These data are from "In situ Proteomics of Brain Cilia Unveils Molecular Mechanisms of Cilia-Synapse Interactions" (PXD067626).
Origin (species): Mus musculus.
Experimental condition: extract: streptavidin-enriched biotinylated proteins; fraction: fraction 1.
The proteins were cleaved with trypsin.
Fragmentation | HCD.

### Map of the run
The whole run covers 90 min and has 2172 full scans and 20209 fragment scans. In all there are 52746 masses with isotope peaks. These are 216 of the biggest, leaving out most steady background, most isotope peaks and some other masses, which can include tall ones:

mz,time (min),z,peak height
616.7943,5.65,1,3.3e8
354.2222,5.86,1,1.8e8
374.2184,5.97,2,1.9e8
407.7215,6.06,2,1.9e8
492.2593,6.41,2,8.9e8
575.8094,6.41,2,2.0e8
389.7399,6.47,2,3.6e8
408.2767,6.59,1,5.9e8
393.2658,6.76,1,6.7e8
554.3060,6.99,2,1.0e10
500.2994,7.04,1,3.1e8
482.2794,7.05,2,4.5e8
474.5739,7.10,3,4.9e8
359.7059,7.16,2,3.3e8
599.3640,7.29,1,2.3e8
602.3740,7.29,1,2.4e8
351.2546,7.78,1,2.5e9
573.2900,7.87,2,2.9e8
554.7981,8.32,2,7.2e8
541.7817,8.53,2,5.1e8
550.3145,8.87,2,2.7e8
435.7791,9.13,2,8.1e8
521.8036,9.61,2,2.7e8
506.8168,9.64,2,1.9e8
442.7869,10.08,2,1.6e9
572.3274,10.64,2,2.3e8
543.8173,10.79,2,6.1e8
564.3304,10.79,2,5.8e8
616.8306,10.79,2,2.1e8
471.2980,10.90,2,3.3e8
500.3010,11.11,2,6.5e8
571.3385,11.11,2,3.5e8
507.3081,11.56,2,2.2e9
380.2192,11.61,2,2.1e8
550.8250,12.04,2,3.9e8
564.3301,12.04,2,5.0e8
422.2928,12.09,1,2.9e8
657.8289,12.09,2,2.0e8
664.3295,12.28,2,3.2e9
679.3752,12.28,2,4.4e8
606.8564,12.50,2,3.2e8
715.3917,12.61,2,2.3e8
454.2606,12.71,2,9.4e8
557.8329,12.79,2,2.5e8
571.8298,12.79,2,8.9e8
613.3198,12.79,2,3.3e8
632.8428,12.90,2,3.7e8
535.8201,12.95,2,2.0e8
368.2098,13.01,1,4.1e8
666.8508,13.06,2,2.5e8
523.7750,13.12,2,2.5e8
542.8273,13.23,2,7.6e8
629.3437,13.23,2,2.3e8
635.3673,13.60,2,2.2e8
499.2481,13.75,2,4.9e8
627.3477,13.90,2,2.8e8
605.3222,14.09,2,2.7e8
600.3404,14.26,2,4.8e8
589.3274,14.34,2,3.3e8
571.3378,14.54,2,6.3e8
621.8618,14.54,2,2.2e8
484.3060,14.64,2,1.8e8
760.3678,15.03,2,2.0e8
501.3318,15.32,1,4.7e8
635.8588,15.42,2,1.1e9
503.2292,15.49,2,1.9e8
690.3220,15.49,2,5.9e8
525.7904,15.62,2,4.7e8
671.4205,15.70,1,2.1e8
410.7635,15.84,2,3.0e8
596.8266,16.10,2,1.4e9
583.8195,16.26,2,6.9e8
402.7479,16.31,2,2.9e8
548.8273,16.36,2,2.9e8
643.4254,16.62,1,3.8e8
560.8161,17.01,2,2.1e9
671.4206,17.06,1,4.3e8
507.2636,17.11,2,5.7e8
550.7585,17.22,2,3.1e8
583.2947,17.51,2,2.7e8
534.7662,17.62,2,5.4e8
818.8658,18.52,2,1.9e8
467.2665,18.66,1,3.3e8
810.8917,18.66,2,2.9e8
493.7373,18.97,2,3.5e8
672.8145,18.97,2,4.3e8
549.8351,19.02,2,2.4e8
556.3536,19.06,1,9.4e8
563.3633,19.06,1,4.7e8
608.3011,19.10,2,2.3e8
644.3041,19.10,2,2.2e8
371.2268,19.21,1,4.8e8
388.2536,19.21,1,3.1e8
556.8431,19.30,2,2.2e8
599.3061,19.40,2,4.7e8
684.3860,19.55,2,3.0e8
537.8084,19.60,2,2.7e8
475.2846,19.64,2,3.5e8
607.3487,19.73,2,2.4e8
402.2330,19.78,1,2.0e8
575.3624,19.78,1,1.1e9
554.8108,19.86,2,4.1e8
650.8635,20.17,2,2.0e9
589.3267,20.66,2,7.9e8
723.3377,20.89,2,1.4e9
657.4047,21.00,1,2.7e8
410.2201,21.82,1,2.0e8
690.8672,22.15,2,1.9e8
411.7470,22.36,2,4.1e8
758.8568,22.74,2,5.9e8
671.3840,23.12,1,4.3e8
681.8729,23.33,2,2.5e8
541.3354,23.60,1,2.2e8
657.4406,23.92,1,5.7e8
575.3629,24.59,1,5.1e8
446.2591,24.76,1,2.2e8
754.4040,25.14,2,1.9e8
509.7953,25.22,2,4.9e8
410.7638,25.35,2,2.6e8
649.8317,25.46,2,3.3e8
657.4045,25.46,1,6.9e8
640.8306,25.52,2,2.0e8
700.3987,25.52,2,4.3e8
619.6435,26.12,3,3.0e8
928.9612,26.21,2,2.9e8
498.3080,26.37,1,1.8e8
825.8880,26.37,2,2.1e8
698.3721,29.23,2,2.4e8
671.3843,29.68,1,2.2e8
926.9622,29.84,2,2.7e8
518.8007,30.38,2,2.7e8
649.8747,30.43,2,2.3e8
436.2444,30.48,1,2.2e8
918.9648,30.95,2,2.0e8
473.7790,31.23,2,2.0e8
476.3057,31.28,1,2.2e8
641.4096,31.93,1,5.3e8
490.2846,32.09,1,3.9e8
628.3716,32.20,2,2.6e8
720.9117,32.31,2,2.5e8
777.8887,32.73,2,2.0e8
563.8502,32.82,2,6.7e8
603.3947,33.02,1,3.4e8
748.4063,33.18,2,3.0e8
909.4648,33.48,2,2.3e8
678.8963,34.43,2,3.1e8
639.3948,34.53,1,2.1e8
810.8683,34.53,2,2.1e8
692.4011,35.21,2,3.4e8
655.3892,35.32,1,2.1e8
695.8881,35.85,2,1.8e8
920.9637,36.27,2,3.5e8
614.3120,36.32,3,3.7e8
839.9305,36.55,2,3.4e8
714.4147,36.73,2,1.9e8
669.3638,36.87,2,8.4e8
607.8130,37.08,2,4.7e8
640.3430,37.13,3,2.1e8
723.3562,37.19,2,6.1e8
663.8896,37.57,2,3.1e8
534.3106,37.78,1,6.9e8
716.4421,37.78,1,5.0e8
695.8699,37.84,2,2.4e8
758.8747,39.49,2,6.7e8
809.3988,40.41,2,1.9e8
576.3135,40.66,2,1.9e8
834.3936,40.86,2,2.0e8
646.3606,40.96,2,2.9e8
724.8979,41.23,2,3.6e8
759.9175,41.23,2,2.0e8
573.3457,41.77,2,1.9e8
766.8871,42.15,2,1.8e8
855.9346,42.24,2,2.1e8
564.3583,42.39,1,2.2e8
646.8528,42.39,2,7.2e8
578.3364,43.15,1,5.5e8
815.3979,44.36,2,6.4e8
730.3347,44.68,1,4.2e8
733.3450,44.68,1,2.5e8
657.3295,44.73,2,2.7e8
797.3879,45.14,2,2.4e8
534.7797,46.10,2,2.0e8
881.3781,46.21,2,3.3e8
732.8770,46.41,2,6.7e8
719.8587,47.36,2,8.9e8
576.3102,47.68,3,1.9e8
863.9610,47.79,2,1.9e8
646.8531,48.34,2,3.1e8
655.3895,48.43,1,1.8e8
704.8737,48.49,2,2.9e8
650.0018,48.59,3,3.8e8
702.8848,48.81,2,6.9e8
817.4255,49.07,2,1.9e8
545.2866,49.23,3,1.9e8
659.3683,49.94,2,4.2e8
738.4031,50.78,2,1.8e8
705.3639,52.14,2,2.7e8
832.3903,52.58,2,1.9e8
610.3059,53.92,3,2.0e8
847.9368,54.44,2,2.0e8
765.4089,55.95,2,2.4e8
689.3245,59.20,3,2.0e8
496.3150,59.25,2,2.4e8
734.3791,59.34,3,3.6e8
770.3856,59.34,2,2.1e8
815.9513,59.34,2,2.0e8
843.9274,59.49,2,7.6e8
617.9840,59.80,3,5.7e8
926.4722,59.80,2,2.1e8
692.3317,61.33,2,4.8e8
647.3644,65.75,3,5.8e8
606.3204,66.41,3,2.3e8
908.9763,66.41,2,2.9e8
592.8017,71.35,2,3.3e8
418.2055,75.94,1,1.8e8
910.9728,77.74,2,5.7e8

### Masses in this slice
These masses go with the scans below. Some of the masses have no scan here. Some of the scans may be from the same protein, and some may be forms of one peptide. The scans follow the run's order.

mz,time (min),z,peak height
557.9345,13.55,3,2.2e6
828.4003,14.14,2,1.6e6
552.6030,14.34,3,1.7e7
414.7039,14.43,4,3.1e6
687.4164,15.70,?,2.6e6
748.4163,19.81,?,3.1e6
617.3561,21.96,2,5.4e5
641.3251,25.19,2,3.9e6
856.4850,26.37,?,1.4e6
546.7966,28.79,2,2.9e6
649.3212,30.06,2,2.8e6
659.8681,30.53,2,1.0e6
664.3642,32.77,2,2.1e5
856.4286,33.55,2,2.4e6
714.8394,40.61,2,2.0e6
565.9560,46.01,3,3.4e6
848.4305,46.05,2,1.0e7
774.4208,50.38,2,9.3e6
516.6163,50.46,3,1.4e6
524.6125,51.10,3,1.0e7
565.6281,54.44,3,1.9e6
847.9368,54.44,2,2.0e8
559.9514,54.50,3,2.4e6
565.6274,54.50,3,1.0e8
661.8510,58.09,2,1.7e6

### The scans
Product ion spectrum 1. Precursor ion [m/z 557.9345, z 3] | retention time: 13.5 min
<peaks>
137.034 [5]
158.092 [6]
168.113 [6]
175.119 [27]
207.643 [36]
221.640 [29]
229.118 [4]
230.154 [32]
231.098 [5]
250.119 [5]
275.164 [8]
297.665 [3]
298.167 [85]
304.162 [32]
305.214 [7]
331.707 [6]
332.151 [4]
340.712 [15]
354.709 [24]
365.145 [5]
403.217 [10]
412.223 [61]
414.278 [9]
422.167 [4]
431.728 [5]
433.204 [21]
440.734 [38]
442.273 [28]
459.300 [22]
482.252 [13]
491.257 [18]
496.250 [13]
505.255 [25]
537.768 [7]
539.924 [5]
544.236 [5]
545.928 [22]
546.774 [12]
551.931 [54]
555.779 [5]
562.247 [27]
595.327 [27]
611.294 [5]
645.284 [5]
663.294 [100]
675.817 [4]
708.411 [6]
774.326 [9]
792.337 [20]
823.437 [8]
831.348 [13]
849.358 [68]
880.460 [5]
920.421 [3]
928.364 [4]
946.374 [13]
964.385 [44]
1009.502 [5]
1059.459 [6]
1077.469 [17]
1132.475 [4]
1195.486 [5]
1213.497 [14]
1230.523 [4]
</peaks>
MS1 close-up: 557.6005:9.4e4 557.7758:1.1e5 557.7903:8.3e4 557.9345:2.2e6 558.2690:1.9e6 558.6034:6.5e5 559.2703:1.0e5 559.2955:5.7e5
Candidate: [TMTpro]-HH[Oxidation]LDGETEEER (prob. 90%)
Peak annotations:
mz,ion
175.119,y1
304.162,y2
433.204,y3
562.247,y4
663.294,y5
332.151,y5^2
792.337,y6
849.358,y7
964.385,y8
1077.469,y9
1230.523,y10
442.273,b1
221.640,b1^2
595.327,b2
298.167,b2^2
708.411,b3
354.709,b3^2
823.437,b4
412.223,b4^2
880.460,b5
440.734,b5^2
1009.502,b6
505.255,b6^2
555.779,b7^2
158.092,y1-17
544.236,y4-18
645.284,y5-18
774.326,y6-18
831.348,y7-18
946.374,y8-18
1059.459,y9-18
1213.497,y10-17
403.217,b4-18^2
431.728,b5-18^2
496.250,b6-18^2
546.774,b7-18^2
611.294,b8-18^2
675.817,b9-18^2
414.278,a1
551.931,prec-18^3
229.118,LD internal
231.098,ET internal
305.214,cleaved tag

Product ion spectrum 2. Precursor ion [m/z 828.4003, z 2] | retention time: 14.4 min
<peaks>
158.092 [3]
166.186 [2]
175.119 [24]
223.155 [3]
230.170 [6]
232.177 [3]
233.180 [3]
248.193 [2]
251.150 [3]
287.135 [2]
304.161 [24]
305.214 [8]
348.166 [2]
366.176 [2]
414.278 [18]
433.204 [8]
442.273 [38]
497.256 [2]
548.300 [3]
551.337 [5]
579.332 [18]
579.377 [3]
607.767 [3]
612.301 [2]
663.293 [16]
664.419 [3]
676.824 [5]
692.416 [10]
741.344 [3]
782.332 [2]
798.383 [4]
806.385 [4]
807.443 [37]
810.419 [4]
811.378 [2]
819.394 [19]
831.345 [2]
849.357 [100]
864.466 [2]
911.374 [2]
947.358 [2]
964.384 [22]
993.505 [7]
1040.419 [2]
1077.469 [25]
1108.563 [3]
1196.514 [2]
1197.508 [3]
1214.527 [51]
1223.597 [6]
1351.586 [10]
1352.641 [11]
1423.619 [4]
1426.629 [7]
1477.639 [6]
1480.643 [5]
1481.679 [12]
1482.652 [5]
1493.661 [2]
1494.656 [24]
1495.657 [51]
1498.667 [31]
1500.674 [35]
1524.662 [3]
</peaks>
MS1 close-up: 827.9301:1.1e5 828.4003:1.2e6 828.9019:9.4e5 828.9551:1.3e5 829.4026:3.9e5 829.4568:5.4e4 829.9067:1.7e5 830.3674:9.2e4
Relative to scan 1, the neutral mass is about 16.00 Da lighter. Recurring here: that scan's b1, y1, y2, y3, y5, y7, y8 and y9. Moved by the same mass: that scan's b2 to 579.332, b3 to 692.416, b4 to 807.443, b5 to 864.466, b6 to 993.505.
Candidate: [TMTpro]-HHLDGETEEER (prob. 99%)
Peak annotations:
mz,ion
175.119,y1
304.161,y2
433.204,y3
663.293,y5
849.357,y7
964.384,y8
1077.469,y9
1214.527,y10
607.767,y10^2
442.273,b1
579.332,b2
692.416,b3
807.443,b4
864.466,b5
993.505,b6
497.256,b6^2
1223.597,b8
612.301,b8^2
1352.641,b9
676.824,b9^2
1481.679,b10
741.344,b10^2
158.092,y1-17
287.135,y2-17
831.345,y7-18
947.358,y8-17
1196.514,y10-18
1197.508,y10-17
414.278,a1
551.337,a2
664.419,a3
819.394,prec-18^2
223.155,HL-28 internal
251.150,HL internal
366.176,HLD internal
305.214,cleaved tag

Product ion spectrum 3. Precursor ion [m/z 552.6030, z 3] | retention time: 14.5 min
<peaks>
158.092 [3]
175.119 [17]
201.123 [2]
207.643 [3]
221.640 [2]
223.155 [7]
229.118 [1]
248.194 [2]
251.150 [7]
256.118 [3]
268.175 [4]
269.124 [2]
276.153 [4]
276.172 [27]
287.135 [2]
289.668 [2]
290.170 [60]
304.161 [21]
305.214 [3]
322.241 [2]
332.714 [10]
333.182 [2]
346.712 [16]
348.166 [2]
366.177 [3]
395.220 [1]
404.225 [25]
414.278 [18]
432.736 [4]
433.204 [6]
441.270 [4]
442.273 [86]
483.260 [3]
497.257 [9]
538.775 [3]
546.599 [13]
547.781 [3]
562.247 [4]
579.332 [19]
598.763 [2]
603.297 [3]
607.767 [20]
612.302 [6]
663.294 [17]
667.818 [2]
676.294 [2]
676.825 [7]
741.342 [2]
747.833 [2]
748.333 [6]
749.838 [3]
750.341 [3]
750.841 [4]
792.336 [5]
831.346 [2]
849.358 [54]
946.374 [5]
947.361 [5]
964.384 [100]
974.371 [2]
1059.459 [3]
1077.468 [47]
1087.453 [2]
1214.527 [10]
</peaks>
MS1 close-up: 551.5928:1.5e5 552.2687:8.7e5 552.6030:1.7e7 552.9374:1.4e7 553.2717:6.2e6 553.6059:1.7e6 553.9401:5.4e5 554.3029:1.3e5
The same neutral mass as scan 2, at another charge and at about the same time. Recurring here: that scan's y2, y3, y5, y7, y8, y9, y10 and y10^2.
Candidate: [TMTpro]-HHLDGETEEER (prob. 99%)
Peak annotations:
mz,ion
175.119,y1
304.161,y2
433.204,y3
562.247,y4
663.294,y5
792.336,y6
849.358,y7
964.384,y8
1077.468,y9
1214.527,y10
607.767,y10^2
442.273,b1
221.640,b1^2
579.332,b2
290.170,b2^2
346.712,b3^2
404.225,b4^2
432.736,b5^2
497.257,b6^2
547.781,b7^2
612.302,b8^2
676.825,b9^2
741.342,b10^2
158.092,y1-17
287.135,y2-17
831.346,y7-18
946.374,y8-18
947.361,y8-17
1059.459,y9-18
598.763,y10-18^2
395.220,b4-18^2
538.775,b7-18^2
603.297,b8-18^2
667.818,b9-18^2
414.278,a1
546.599,prec-18^3
201.123,LD-28 internal
223.155,HL-28 internal
229.118,LD internal
251.150,HL internal
366.177,HLD internal
305.214,cleaved tag

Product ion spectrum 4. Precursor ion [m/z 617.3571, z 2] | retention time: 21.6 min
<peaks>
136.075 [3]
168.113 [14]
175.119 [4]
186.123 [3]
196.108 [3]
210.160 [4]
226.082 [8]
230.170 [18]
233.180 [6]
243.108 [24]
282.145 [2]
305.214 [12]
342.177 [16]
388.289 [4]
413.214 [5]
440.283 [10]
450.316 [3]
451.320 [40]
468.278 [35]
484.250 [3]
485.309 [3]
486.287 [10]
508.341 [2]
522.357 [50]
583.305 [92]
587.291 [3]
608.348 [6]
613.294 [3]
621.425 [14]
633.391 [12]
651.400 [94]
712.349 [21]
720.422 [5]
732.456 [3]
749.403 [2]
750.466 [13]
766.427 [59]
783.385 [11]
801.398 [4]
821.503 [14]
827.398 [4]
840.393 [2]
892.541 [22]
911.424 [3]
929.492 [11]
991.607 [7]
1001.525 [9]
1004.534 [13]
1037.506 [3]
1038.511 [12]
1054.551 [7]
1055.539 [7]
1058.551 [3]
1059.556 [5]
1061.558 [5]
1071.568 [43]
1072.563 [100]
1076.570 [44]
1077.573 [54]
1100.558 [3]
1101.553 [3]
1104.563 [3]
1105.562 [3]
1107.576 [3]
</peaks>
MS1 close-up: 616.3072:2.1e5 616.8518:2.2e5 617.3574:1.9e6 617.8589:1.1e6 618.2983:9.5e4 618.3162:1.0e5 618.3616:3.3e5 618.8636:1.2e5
Candidate: NQVAAEVAK[TMTpro] (prob. 99%)
Peak annotations:
mz,ion
451.320,y1
522.357,y2
621.425,y3
750.466,y4
821.503,y5
892.541,y6
991.607,y7
243.108,b2
342.177,b3
413.214,b4
484.250,b5
613.294,b6
732.456,y4-18
226.082,b2-17
608.348,prec-18^2
305.214,cleaved tag

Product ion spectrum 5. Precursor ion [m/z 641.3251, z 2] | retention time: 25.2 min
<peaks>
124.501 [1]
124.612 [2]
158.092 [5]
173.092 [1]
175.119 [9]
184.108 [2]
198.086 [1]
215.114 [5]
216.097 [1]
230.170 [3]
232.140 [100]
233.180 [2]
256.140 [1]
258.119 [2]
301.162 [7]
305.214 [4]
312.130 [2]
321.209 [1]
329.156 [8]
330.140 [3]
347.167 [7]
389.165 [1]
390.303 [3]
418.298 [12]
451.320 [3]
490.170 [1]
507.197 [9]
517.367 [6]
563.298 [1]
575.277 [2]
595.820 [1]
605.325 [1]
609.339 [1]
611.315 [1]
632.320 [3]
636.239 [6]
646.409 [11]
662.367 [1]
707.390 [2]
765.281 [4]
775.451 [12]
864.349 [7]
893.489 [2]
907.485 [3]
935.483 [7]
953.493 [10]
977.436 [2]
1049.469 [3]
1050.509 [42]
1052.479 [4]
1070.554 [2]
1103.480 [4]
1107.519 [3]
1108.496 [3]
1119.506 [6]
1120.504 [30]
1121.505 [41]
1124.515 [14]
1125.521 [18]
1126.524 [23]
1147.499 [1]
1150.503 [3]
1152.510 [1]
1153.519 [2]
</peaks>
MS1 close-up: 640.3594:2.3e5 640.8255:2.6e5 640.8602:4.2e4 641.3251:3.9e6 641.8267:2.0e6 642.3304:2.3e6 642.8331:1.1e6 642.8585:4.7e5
Candidate: [TMTpro]-LVEEC[Carbamidomethyl]N[Deamidated]GR (prob. 99%)
Peak annotations:
mz,ion
175.119,y1
232.140,y2
347.167,y3
507.197,y4
636.239,y5
765.281,y6
864.349,y7
418.298,b1
517.367,b2
646.409,b3
775.451,b4
935.483,b5
1050.509,b6
158.092,y1-17
215.114,y2-17
329.156,y3-18
330.140,y3-17
490.170,y4-17
390.303,a1
907.485,a5
632.320,prec-18^2
305.214,cleaved tag

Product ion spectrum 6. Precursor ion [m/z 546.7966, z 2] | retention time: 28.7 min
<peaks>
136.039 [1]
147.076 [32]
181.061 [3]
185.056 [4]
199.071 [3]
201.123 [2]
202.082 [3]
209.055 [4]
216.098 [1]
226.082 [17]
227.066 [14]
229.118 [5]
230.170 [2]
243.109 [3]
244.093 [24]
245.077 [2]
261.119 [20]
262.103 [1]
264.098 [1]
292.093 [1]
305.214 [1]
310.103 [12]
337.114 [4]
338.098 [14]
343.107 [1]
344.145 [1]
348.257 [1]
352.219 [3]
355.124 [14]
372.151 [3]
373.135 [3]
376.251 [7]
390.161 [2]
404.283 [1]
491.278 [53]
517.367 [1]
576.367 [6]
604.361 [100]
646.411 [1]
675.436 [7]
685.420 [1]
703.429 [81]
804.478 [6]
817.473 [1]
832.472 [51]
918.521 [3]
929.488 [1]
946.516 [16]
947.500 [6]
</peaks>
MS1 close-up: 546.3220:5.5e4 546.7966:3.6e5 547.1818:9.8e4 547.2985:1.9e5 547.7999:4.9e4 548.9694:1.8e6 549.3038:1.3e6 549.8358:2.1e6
Candidate: [TMTpro]-ADIVENQ (prob. 99%)
Peak annotations:
mz,ion
147.076,y1
261.119,y2
390.161,y3
376.251,b1
491.278,b2
604.361,b3
703.429,b4
832.472,b5
946.516,b6
243.109,y2-18
244.093,y2-17
372.151,y3-18
373.135,y3-17
685.420,b4-18
929.488,b6-17
348.257,a1
576.367,a3
675.436,a4
804.478,a5
918.521,a6
201.123,DI-28 internal
229.118,DI internal
305.214,cleaved tag

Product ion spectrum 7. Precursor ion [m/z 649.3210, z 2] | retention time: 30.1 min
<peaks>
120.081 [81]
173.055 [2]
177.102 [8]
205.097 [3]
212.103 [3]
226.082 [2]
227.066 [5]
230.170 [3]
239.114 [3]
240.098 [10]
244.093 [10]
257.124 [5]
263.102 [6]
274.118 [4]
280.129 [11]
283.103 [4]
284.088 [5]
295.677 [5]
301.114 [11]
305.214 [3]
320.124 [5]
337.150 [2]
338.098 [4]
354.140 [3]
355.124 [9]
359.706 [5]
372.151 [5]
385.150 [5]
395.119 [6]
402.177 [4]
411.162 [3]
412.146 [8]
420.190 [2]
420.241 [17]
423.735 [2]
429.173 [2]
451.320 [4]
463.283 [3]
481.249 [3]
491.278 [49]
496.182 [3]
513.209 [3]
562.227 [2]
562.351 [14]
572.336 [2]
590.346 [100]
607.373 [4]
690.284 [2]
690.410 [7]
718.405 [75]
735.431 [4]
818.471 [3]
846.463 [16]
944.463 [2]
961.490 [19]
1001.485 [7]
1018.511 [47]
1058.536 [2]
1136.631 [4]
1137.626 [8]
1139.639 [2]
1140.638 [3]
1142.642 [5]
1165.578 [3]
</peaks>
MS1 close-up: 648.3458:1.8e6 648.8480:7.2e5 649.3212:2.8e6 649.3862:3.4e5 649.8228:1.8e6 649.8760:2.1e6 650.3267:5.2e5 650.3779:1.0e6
Candidate: [TMTpro]-DAVQQDGFN (prob. 99%)
Peak annotations:
mz,ion
280.129,y2
337.150,y3
420.241,b1
491.278,b2
590.346,b3
718.405,b4
846.463,b5
961.490,b6
1018.511,b7
1165.578,b8
263.102,y2-17
320.124,y3-17
562.227,y5-18
690.284,y6-18
572.336,b3-18
944.463,b6-17
1001.485,b7-17
463.283,a2
562.351,a3
690.410,a4
818.471,a5
173.055,DG internal
177.102,GF-28 internal
205.097,GF internal
244.093,QD internal
257.124,QQ internal
301.114,QDG internal
372.151,QQD internal
429.173,QQDG internal
120.081,imm F
305.214,cleaved tag

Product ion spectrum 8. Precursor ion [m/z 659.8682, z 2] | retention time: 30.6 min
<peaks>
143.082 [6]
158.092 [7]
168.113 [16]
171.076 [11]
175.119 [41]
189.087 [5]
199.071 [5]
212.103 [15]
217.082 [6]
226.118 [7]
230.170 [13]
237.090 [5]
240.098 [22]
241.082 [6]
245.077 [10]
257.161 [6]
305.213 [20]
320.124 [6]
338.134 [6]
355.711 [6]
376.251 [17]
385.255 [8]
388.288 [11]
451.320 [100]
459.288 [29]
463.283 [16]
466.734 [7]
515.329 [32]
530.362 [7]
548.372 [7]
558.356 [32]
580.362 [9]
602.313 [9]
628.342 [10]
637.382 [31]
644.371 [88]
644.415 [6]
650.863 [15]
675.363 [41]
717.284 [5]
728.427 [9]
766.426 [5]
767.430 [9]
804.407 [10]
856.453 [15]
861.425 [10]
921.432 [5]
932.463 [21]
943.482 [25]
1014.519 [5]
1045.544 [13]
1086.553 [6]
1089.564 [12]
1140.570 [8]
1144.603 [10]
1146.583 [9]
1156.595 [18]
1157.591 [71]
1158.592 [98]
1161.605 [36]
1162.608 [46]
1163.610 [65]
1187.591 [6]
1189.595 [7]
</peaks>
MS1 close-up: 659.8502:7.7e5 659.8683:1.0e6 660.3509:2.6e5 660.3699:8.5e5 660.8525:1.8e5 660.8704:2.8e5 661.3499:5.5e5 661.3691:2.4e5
Candidate: [TMTpro]-ASPDEGALVR (prob. 99%)
Peak annotations:
mz,ion
175.119,y1
515.329,y5
644.371,y6
856.453,y8
943.482,y9
376.251,b1
463.283,b2
675.363,b4
804.407,b5
861.425,b6
932.463,b7
1045.544,b8
158.092,y1-17
257.161,y2-17
650.863,prec-18^2
305.213,cleaved tag

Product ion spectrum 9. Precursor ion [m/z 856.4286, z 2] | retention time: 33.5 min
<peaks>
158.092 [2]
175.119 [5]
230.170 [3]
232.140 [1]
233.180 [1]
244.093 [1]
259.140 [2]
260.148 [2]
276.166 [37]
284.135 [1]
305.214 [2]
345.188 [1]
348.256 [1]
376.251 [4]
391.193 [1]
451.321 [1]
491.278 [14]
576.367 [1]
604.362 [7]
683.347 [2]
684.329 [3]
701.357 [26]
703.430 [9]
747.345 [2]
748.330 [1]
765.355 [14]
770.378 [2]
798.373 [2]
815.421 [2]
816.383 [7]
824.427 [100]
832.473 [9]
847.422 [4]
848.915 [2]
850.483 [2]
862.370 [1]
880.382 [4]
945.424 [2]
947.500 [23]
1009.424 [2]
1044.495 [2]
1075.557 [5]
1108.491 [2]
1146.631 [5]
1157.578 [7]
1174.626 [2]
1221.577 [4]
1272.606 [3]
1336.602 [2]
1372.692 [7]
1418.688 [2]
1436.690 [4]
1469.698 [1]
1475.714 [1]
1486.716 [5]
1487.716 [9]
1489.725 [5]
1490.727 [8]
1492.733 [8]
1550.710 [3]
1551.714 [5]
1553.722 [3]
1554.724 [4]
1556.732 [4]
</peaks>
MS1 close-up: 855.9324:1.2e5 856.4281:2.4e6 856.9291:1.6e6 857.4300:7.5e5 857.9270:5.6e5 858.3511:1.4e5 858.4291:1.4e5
Compared with scan 6, the neutral mass is about 619.26 Da heavier. The peaks in common include scan 6's b1, b2, b3, b4 and b5. Moved by the same mass: that scan's y2 to 880.382 (y7 here), y3 to 1009.424 (y8 here).
Candidate: [TMTpro]-ADIVEN[Deamidated]QVM[Oxidation]DTR (prob. 99%)
Peak annotations:
mz,ion
175.119,y1
276.166,y2
391.193,y3
765.355,y6
880.382,y7
1009.424,y8
1108.491,y9
1221.577,y10
1336.602,y11
376.251,b1
491.278,b2
604.362,b3
703.430,b4
832.473,b5
947.500,b6
1075.557,b7
1174.626,b8
1436.690,b10
158.092,y1-17
259.140,y2-17
701.357,y6-64
747.345,y6-18
748.330,y6-17
816.383,y7-64
862.370,y7-18
945.424,y8-64
1044.495,y9-64
1157.578,y10-64
1272.606,y11-64
1372.692,b10-64
1418.688,b10-18
348.256,a1
576.367,a3
1146.631,a8
824.427,prec-64^2
847.422,prec-18^2
244.093,N[Deamidated]Q internal
305.214,cleaved tag

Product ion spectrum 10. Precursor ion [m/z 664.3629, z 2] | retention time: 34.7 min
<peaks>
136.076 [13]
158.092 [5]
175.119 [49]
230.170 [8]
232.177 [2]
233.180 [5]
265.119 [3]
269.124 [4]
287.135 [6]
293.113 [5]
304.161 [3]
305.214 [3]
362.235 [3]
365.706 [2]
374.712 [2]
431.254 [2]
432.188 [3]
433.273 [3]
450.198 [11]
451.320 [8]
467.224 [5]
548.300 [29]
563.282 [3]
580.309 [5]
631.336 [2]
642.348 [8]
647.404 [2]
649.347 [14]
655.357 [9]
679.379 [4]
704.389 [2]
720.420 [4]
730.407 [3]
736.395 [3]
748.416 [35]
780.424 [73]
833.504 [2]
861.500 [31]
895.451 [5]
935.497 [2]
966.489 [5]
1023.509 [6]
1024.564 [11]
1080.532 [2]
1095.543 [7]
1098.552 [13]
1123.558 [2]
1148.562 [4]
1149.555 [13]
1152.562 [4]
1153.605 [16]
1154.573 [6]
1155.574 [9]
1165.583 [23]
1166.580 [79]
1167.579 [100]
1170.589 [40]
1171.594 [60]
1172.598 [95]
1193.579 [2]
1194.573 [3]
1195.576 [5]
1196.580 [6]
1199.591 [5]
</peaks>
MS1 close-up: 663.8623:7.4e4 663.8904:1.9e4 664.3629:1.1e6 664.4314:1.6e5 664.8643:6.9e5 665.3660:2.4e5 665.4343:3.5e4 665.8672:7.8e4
Candidate: [TMTpro]-GADTVIYER (prob. 99%)
Peak annotations:
mz,ion
175.119,y1
304.161,y2
467.224,y3
580.309,y4
679.379,y5
780.424,y6
895.451,y7
966.489,y8
362.235,b1
433.273,b2
548.300,b3
649.347,b4
748.416,b5
861.500,b6
1024.564,b7
1153.605,b8
158.092,y1-17
287.135,y2-17
450.198,y3-17
563.282,y4-17
631.336,b4-18
730.407,b5-18
720.420,a5
833.504,a6
655.357,prec-18^2
136.076,imm Y
305.214,cleaved tag

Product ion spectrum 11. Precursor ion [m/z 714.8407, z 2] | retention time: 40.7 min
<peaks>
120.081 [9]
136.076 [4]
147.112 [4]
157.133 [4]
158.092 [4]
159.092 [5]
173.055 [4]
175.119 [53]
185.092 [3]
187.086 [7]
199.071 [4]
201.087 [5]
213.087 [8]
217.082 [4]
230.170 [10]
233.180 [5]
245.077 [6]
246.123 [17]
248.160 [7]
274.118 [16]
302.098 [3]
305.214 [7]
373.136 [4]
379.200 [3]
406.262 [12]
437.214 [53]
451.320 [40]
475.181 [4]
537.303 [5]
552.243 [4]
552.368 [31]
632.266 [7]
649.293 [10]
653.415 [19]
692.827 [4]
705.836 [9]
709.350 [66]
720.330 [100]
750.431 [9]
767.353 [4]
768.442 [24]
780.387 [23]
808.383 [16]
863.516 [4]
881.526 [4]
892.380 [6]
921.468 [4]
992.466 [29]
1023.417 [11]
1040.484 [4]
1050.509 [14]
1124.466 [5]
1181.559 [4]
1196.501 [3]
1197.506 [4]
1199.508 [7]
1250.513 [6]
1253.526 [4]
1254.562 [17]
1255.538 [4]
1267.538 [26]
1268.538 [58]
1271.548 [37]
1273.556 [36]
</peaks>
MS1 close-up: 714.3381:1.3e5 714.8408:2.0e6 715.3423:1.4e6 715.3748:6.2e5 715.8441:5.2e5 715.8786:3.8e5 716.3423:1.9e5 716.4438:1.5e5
Candidate: [TMTpro]-TMGDAPDFDR (prob. 99%)
Peak annotations:
mz,ion
175.119,y1
437.214,y3
552.243,y4
649.293,y5
720.330,y6
892.380,y8
1023.417,y9
406.262,b1
537.303,b2
709.350,b4
780.387,b5
992.466,b7
1254.562,b9
158.092,y1-17
632.266,y5-17
705.836,prec-18^2
173.055,GD internal
185.092,PD-28 internal
213.087,PD internal
475.181,PDFD internal
120.081,imm F
305.214,cleaved tag

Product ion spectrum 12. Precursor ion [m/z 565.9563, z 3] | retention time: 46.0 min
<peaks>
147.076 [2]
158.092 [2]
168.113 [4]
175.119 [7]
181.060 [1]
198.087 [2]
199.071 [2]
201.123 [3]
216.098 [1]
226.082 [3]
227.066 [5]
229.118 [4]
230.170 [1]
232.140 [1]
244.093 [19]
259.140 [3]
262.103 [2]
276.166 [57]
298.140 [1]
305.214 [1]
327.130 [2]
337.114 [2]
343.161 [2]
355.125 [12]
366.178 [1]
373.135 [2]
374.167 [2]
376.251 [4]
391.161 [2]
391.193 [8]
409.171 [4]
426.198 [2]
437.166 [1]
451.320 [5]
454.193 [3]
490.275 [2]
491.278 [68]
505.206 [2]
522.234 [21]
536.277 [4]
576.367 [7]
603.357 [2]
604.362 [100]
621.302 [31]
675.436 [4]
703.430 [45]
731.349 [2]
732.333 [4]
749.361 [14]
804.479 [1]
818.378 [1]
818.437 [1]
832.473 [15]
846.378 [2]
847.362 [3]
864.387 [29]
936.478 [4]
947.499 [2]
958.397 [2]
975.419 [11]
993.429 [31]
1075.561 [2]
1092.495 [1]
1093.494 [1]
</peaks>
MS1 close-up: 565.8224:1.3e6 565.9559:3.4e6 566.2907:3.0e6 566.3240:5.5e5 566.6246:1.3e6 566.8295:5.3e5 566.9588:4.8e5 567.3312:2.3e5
Compared with scan 9, this peptide measures about 16.00 Da lighter. The peaks in common include that scan's b3, b4, b5, b6, b7, y1, y2 and y3. Shifted by that mass: that scan's y6 to 749.361, y7 to 864.387, y8 to 993.429, y9 to 1092.495.
Candidate: [TMTpro]-ADIVEN[Deamidated]QVMDTR (prob. 99%)
Peak annotations:
mz,ion
175.119,y1
276.166,y2
391.193,y3
522.234,y4
621.302,y5
749.361,y6
864.387,y7
993.429,y8
1092.495,y9
376.251,b1
491.278,b2
604.362,b3
703.430,b4
832.473,b5
947.499,b6
1075.561,b7
158.092,y1-17
259.140,y2-17
374.167,y3-17
505.206,y4-17
731.349,y6-18
732.333,y6-17
366.178,y6-18^2
846.378,y7-18
847.362,y7-17
975.419,y8-18
576.367,a3
675.436,a4
804.479,a5
201.123,DI-28 internal
216.098,N[Deamidated]Q-28 internal
229.118,DI internal
244.093,N[Deamidated]Q internal
343.161,N[Deamidated]QV internal
355.125,EN[Deamidated]Q-18 internal
373.135,EN[Deamidated]Q internal
305.214,cleaved tag
1093.494,y9 M+1

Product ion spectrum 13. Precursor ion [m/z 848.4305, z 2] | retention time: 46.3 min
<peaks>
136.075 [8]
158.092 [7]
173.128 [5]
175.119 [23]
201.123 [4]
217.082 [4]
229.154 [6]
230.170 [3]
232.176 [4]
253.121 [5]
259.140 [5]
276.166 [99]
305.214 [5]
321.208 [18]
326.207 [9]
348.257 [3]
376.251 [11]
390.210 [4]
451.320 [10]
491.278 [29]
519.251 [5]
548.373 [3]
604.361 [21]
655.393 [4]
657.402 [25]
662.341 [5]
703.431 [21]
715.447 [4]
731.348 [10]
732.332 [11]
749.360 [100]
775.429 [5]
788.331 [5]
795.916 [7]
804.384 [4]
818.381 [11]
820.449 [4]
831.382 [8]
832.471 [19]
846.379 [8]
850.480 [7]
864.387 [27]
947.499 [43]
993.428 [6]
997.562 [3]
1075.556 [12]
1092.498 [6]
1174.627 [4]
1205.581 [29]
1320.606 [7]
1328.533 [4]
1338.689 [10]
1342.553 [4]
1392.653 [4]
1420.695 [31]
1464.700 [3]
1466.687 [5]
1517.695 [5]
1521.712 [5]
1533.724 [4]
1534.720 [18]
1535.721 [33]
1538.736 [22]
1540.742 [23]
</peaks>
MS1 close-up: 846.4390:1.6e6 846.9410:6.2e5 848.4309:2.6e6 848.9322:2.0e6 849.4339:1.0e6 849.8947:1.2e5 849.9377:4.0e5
The same neutral mass as scan 12, in a different charge state and at about the same time. Recurring here: scan 12's b6, b7, y1, y2, y6, y7, y8 and y9.
Candidate: [TMTpro]-ADIVEN[Deamidated]QVMDTR (prob. 99%)
Peak annotations:
mz,ion
175.119,y1
276.166,y2
749.360,y6
864.387,y7
993.428,y8
1092.498,y9
1205.581,y10
1320.606,y11
376.251,b1
491.278,b2
604.361,b3
703.431,b4
832.471,b5
947.499,b6
1075.556,b7
1174.627,b8
1420.695,b10
158.092,y1-17
259.140,y2-17
731.348,y6-18
732.332,y6-17
846.379,y7-18
348.257,a1
217.082,DT internal
305.214,cleaved tag

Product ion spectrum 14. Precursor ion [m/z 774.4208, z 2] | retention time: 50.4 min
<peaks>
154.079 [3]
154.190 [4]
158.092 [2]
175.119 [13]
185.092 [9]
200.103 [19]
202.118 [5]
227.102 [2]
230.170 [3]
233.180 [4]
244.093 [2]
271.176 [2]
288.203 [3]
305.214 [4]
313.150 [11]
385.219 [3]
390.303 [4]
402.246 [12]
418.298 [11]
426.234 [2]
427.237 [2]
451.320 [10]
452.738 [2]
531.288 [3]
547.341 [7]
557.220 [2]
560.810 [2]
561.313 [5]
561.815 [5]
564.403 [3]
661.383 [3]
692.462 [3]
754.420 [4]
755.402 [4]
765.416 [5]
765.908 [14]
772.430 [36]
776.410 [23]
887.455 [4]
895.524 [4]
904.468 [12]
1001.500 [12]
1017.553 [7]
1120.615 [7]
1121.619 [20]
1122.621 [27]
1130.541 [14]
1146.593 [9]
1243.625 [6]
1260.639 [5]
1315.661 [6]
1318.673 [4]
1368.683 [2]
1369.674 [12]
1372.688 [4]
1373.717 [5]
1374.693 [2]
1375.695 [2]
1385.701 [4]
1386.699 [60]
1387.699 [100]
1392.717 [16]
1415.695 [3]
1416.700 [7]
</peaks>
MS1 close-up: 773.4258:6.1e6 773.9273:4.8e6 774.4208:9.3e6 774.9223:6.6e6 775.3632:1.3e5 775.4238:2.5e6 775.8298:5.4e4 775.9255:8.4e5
Candidate: [TMTpro]-LENDQIENLR (prob. 99%)
Peak annotations:
mz,ion
175.119,y1
288.203,y2
402.246,y3
531.288,y4
772.430,y6
887.455,y7
1001.500,y8
1130.541,y9
418.298,b1
547.341,b2
661.383,b3
776.410,b4
904.468,b5
1017.553,b6
1146.593,b7
1260.639,b8
1373.717,b9
158.092,y1-17
271.176,y2-17
385.219,y3-17
754.420,y6-18
755.402,y6-17
390.303,a1
765.416,prec-18^2
765.908,prec-17^2
305.214,cleaved tag

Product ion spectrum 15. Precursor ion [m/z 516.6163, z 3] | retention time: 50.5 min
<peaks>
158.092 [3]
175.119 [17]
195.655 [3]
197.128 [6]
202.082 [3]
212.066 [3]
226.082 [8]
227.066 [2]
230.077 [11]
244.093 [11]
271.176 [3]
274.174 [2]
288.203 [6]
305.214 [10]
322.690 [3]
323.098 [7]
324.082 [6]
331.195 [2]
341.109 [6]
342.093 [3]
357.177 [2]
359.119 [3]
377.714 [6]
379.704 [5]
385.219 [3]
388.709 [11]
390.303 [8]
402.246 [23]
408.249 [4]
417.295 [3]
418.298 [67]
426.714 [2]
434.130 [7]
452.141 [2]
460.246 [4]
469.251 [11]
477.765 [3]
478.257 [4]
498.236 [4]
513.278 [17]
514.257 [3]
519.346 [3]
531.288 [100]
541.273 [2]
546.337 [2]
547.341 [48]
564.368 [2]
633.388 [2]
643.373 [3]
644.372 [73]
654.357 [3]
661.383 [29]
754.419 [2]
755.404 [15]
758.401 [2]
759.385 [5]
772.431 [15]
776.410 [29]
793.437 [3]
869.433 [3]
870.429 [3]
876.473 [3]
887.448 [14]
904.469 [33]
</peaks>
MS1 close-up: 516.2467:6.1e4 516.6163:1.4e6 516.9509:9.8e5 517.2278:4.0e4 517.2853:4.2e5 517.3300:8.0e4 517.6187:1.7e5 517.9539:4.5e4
The same neutral mass as scan 14, in a different charge state and at about the same time. The peaks in common include that scan's b3, b4, b5, y1, y2, y3, y4 and y6.
Candidate: [TMTpro]-LENDQIENLR (prob. 99%)
Peak annotations:
mz,ion
175.119,y1
288.203,y2
402.246,y3
531.288,y4
644.372,y5
322.690,y5^2
772.431,y6
418.298,b1
547.341,b2
661.383,b3
776.410,b4
904.469,b5
158.092,y1-17
271.176,y2-17
385.219,y3-17
513.278,y4-18
514.257,y4-17
754.419,y6-18
755.404,y6-17
377.714,y6-18^2
870.429,y7-17
643.373,b3-18
758.401,b4-18
759.385,b4-17
390.303,a1
519.346,a2
633.388,a3
876.473,a5
202.082,ND-28 internal
226.082,EN-18 internal
230.077,ND internal
244.093,EN internal
341.109,END-18 internal
357.177,DQI internal
359.119,END internal
305.214,cleaved tag

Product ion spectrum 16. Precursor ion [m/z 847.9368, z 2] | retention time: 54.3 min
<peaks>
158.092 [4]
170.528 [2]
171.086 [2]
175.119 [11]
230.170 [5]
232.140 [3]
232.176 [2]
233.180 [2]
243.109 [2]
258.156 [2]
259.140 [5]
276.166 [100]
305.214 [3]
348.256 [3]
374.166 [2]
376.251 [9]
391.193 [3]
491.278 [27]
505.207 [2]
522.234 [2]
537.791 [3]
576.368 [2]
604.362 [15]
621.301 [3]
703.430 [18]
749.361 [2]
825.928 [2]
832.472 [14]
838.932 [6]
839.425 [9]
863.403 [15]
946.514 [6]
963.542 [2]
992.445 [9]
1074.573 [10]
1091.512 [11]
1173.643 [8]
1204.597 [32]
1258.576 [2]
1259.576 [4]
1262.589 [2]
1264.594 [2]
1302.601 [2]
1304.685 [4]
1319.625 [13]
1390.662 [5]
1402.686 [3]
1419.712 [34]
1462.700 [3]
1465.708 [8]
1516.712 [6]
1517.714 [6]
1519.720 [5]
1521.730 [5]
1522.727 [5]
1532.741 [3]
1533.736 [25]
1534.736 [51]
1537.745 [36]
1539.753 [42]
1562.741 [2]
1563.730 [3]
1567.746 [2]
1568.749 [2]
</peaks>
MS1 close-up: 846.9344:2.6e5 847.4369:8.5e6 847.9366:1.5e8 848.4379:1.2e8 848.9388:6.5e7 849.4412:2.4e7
Compared with scan 13, this peptide measures about 0.99 Da lighter. Shared peaks include that scan's b1, b2, b3, b4, b5, y1, y2 and y6. Shifted by that mass: that scan's b6 to 946.514, b7 to 1074.573, b8 to 1173.643, b10 to 1419.712, y7 to 863.403.
Candidate: [TMTpro]-ADIVENQVMDTR (prob. 99%)
Peak annotations:
mz,ion
175.119,y1
276.166,y2
391.193,y3
522.234,y4
621.301,y5
749.361,y6
863.403,y7
992.445,y8
1091.512,y9
1204.597,y10
1319.625,y11
376.251,b1
491.278,b2
604.362,b3
703.430,b4
832.472,b5
946.514,b6
1074.573,b7
1173.643,b8
1304.685,b9
1419.712,b10
158.092,y1-17
258.156,y2-18
259.140,y2-17
374.166,y3-17
505.207,y4-17
1302.601,y11-17
1402.686,b10-17
348.256,a1
576.368,a3
838.932,prec-18^2
839.425,prec-17^2
243.109,NQ internal
305.214,cleaved tag

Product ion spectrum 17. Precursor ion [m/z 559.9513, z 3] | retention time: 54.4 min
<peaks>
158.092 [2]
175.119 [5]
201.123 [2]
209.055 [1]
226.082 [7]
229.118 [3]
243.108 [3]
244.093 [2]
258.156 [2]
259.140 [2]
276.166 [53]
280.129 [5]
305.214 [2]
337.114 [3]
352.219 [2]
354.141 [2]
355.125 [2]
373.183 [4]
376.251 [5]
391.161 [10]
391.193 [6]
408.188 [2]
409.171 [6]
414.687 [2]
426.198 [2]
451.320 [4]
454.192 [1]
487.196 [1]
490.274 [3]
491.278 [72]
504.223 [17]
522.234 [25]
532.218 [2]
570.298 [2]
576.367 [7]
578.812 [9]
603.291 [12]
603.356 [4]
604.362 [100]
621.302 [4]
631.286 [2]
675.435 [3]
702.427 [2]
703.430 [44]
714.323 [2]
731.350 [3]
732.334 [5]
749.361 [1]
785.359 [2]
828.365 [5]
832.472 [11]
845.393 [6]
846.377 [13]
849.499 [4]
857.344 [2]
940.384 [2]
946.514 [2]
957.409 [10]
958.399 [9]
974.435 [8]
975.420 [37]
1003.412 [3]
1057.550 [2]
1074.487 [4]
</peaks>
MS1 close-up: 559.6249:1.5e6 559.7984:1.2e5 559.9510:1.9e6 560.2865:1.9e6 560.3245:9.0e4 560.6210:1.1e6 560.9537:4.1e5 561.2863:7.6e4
Candidate: [TMTpro]-ADIVEN[Ammonia-loss]QVMDTR (prob. 40%); or [TMTpro]-ADIVENQ[Ammonia-loss]VMDTR (prob. 35%); or anything else (prob. 25%)
Peak annotations under the best match:
mz,ion
175.119,y1
276.166,y2
391.193,y3
522.234,y4
621.302,y5
749.361,y6
846.377,y7
975.420,y8
1074.487,y9
376.251,b1
491.278,b2
604.362,b3
703.430,b4
832.472,b5
1057.550,b7
158.092,y1-17
258.156,y2-18
259.140,y2-17
373.183,y3-18
504.223,y4-18
603.291,y5-18
731.350,y6-18
732.334,y6-17
828.365,y7-18
414.687,y7-18^2
957.409,y8-18
958.399,y8-17
576.367,a3
675.435,a4
201.123,DI-28 internal
226.082,N[Ammonia-loss]Q internal
229.118,DI internal
337.114,EN[Ammonia-loss]Q-18 internal
355.125,EN[Ammonia-loss]Q internal
454.192,VEN[Ammonia-loss]Q internal
305.214,cleaved tag

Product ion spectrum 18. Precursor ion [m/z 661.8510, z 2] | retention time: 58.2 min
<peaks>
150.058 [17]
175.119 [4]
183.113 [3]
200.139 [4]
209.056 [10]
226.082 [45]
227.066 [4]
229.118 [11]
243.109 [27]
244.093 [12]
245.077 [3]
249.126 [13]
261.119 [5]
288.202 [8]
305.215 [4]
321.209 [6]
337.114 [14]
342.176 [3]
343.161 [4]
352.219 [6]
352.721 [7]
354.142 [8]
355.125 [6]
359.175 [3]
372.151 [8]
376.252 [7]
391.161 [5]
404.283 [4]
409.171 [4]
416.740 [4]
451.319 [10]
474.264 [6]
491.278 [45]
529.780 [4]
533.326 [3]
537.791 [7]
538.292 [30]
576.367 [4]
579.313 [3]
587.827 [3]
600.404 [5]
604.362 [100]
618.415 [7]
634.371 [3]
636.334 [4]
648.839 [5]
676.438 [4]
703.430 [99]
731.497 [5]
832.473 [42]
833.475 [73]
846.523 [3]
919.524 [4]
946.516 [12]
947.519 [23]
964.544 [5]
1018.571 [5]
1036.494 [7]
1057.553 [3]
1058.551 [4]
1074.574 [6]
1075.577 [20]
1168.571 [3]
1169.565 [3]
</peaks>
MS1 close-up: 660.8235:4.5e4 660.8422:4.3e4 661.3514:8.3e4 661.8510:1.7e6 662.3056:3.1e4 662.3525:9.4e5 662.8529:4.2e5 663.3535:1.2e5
Against scan 6, this peptide measures about 230.11 Da heavier. The peaks in common include scan 6's b1, b2, b3, b4, b5 and b6.
Candidate: [TMTpro]-ADIVENQVM (prob. 99%)
Peak annotations:
mz,ion
150.058,y1
249.126,y2
376.252,b1
491.278,b2
604.362,b3
703.430,b4
832.473,b5
946.516,b6
1074.574,b7
359.175,y3-18
1057.553,b7-17
576.367,a3
226.082,EN-18 internal
229.118,DI internal
243.109,NQ internal
244.093,EN internal
342.176,NQV internal
343.161,VEN internal
354.142,ENQ-18 internal
372.151,ENQ internal
305.215,cleaved tag

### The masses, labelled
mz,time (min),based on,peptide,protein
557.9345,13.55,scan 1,[TMTpro]-HH[Oxidation]LDGETEEER,Gstm1
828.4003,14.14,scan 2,[TMTpro]-HHLDGETEEER,Gstm1
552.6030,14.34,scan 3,[TMTpro]-HHLDGETEEER,Gstm1
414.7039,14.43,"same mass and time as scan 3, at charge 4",[TMTpro]-HHLDGETEEER,Gstm1
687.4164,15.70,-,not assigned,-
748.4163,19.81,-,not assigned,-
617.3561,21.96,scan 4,NQVAAEVAK[TMTpro],Mars1
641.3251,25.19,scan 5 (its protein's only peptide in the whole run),[TMTpro]-LVEEC[Carbamidomethyl]N[Deamidated]GR,Abhd16a (rests on one peptide)
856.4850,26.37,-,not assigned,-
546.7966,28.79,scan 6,[TMTpro]-ADIVENQ,Gstm1
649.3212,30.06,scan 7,[TMTpro]-DAVQQDGFN,Ppp3cb
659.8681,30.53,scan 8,[TMTpro]-ASPDEGALVR,Atp8a1
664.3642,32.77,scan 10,[TMTpro]-GADTVIYER,Atp8a1 (or a close relative)
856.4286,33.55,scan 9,[TMTpro]-ADIVEN[Deamidated]QVM[Oxidation]DTR,Gstm1
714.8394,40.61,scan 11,[TMTpro]-TMGDAPDFDR,Gstm1
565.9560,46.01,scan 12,[TMTpro]-ADIVEN[Deamidated]QVMDTR,Gstm1
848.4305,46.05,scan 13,[TMTpro]-ADIVEN[Deamidated]QVMDTR,Gstm1
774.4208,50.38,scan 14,[TMTpro]-LENDQIENLR,Mars1
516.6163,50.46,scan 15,[TMTpro]-LENDQIENLR,Mars1
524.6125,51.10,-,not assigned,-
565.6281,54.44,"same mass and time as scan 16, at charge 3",[TMTpro]-ADIVENQVMDTR,Gstm1
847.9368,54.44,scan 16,[TMTpro]-ADIVENQVMDTR,Gstm1
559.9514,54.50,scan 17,[TMTpro]-ADIVEN[Ammonia-loss]QVMDTR (only a guess),"Gstm1, if the peptide is right"
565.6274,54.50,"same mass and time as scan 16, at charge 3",[TMTpro]-ADIVENQVMDTR,Gstm1
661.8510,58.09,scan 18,[TMTpro]-ADIVENQVM,Gstm1

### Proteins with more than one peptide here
- Scans 1, 2, 3, 6, 9, 11, 12, 13, 16 and 18: 5 peptides of Glutathione S-transferase Mu 1 (Gstm1, P10649). These scans cover residues 34-43, 84-94 and 97-108 of its 218 residues. Scan 17 may belong here too.
- Scans 4, 14 and 15: 2 peptides of Methionine--tRNA ligase, cytoplasmic (Mars1, Q68FL6). These scans cover residues 807-816 and 869-877 of its 902 residues.
- Scans 8 and 10: 2 peptides of Phospholipid-transporting ATPase IA (Atp8a1, P70704). These scans cover residues 504-513 and 573-581 of its 1164 residues. 1 of the peptides could also come from a close relative.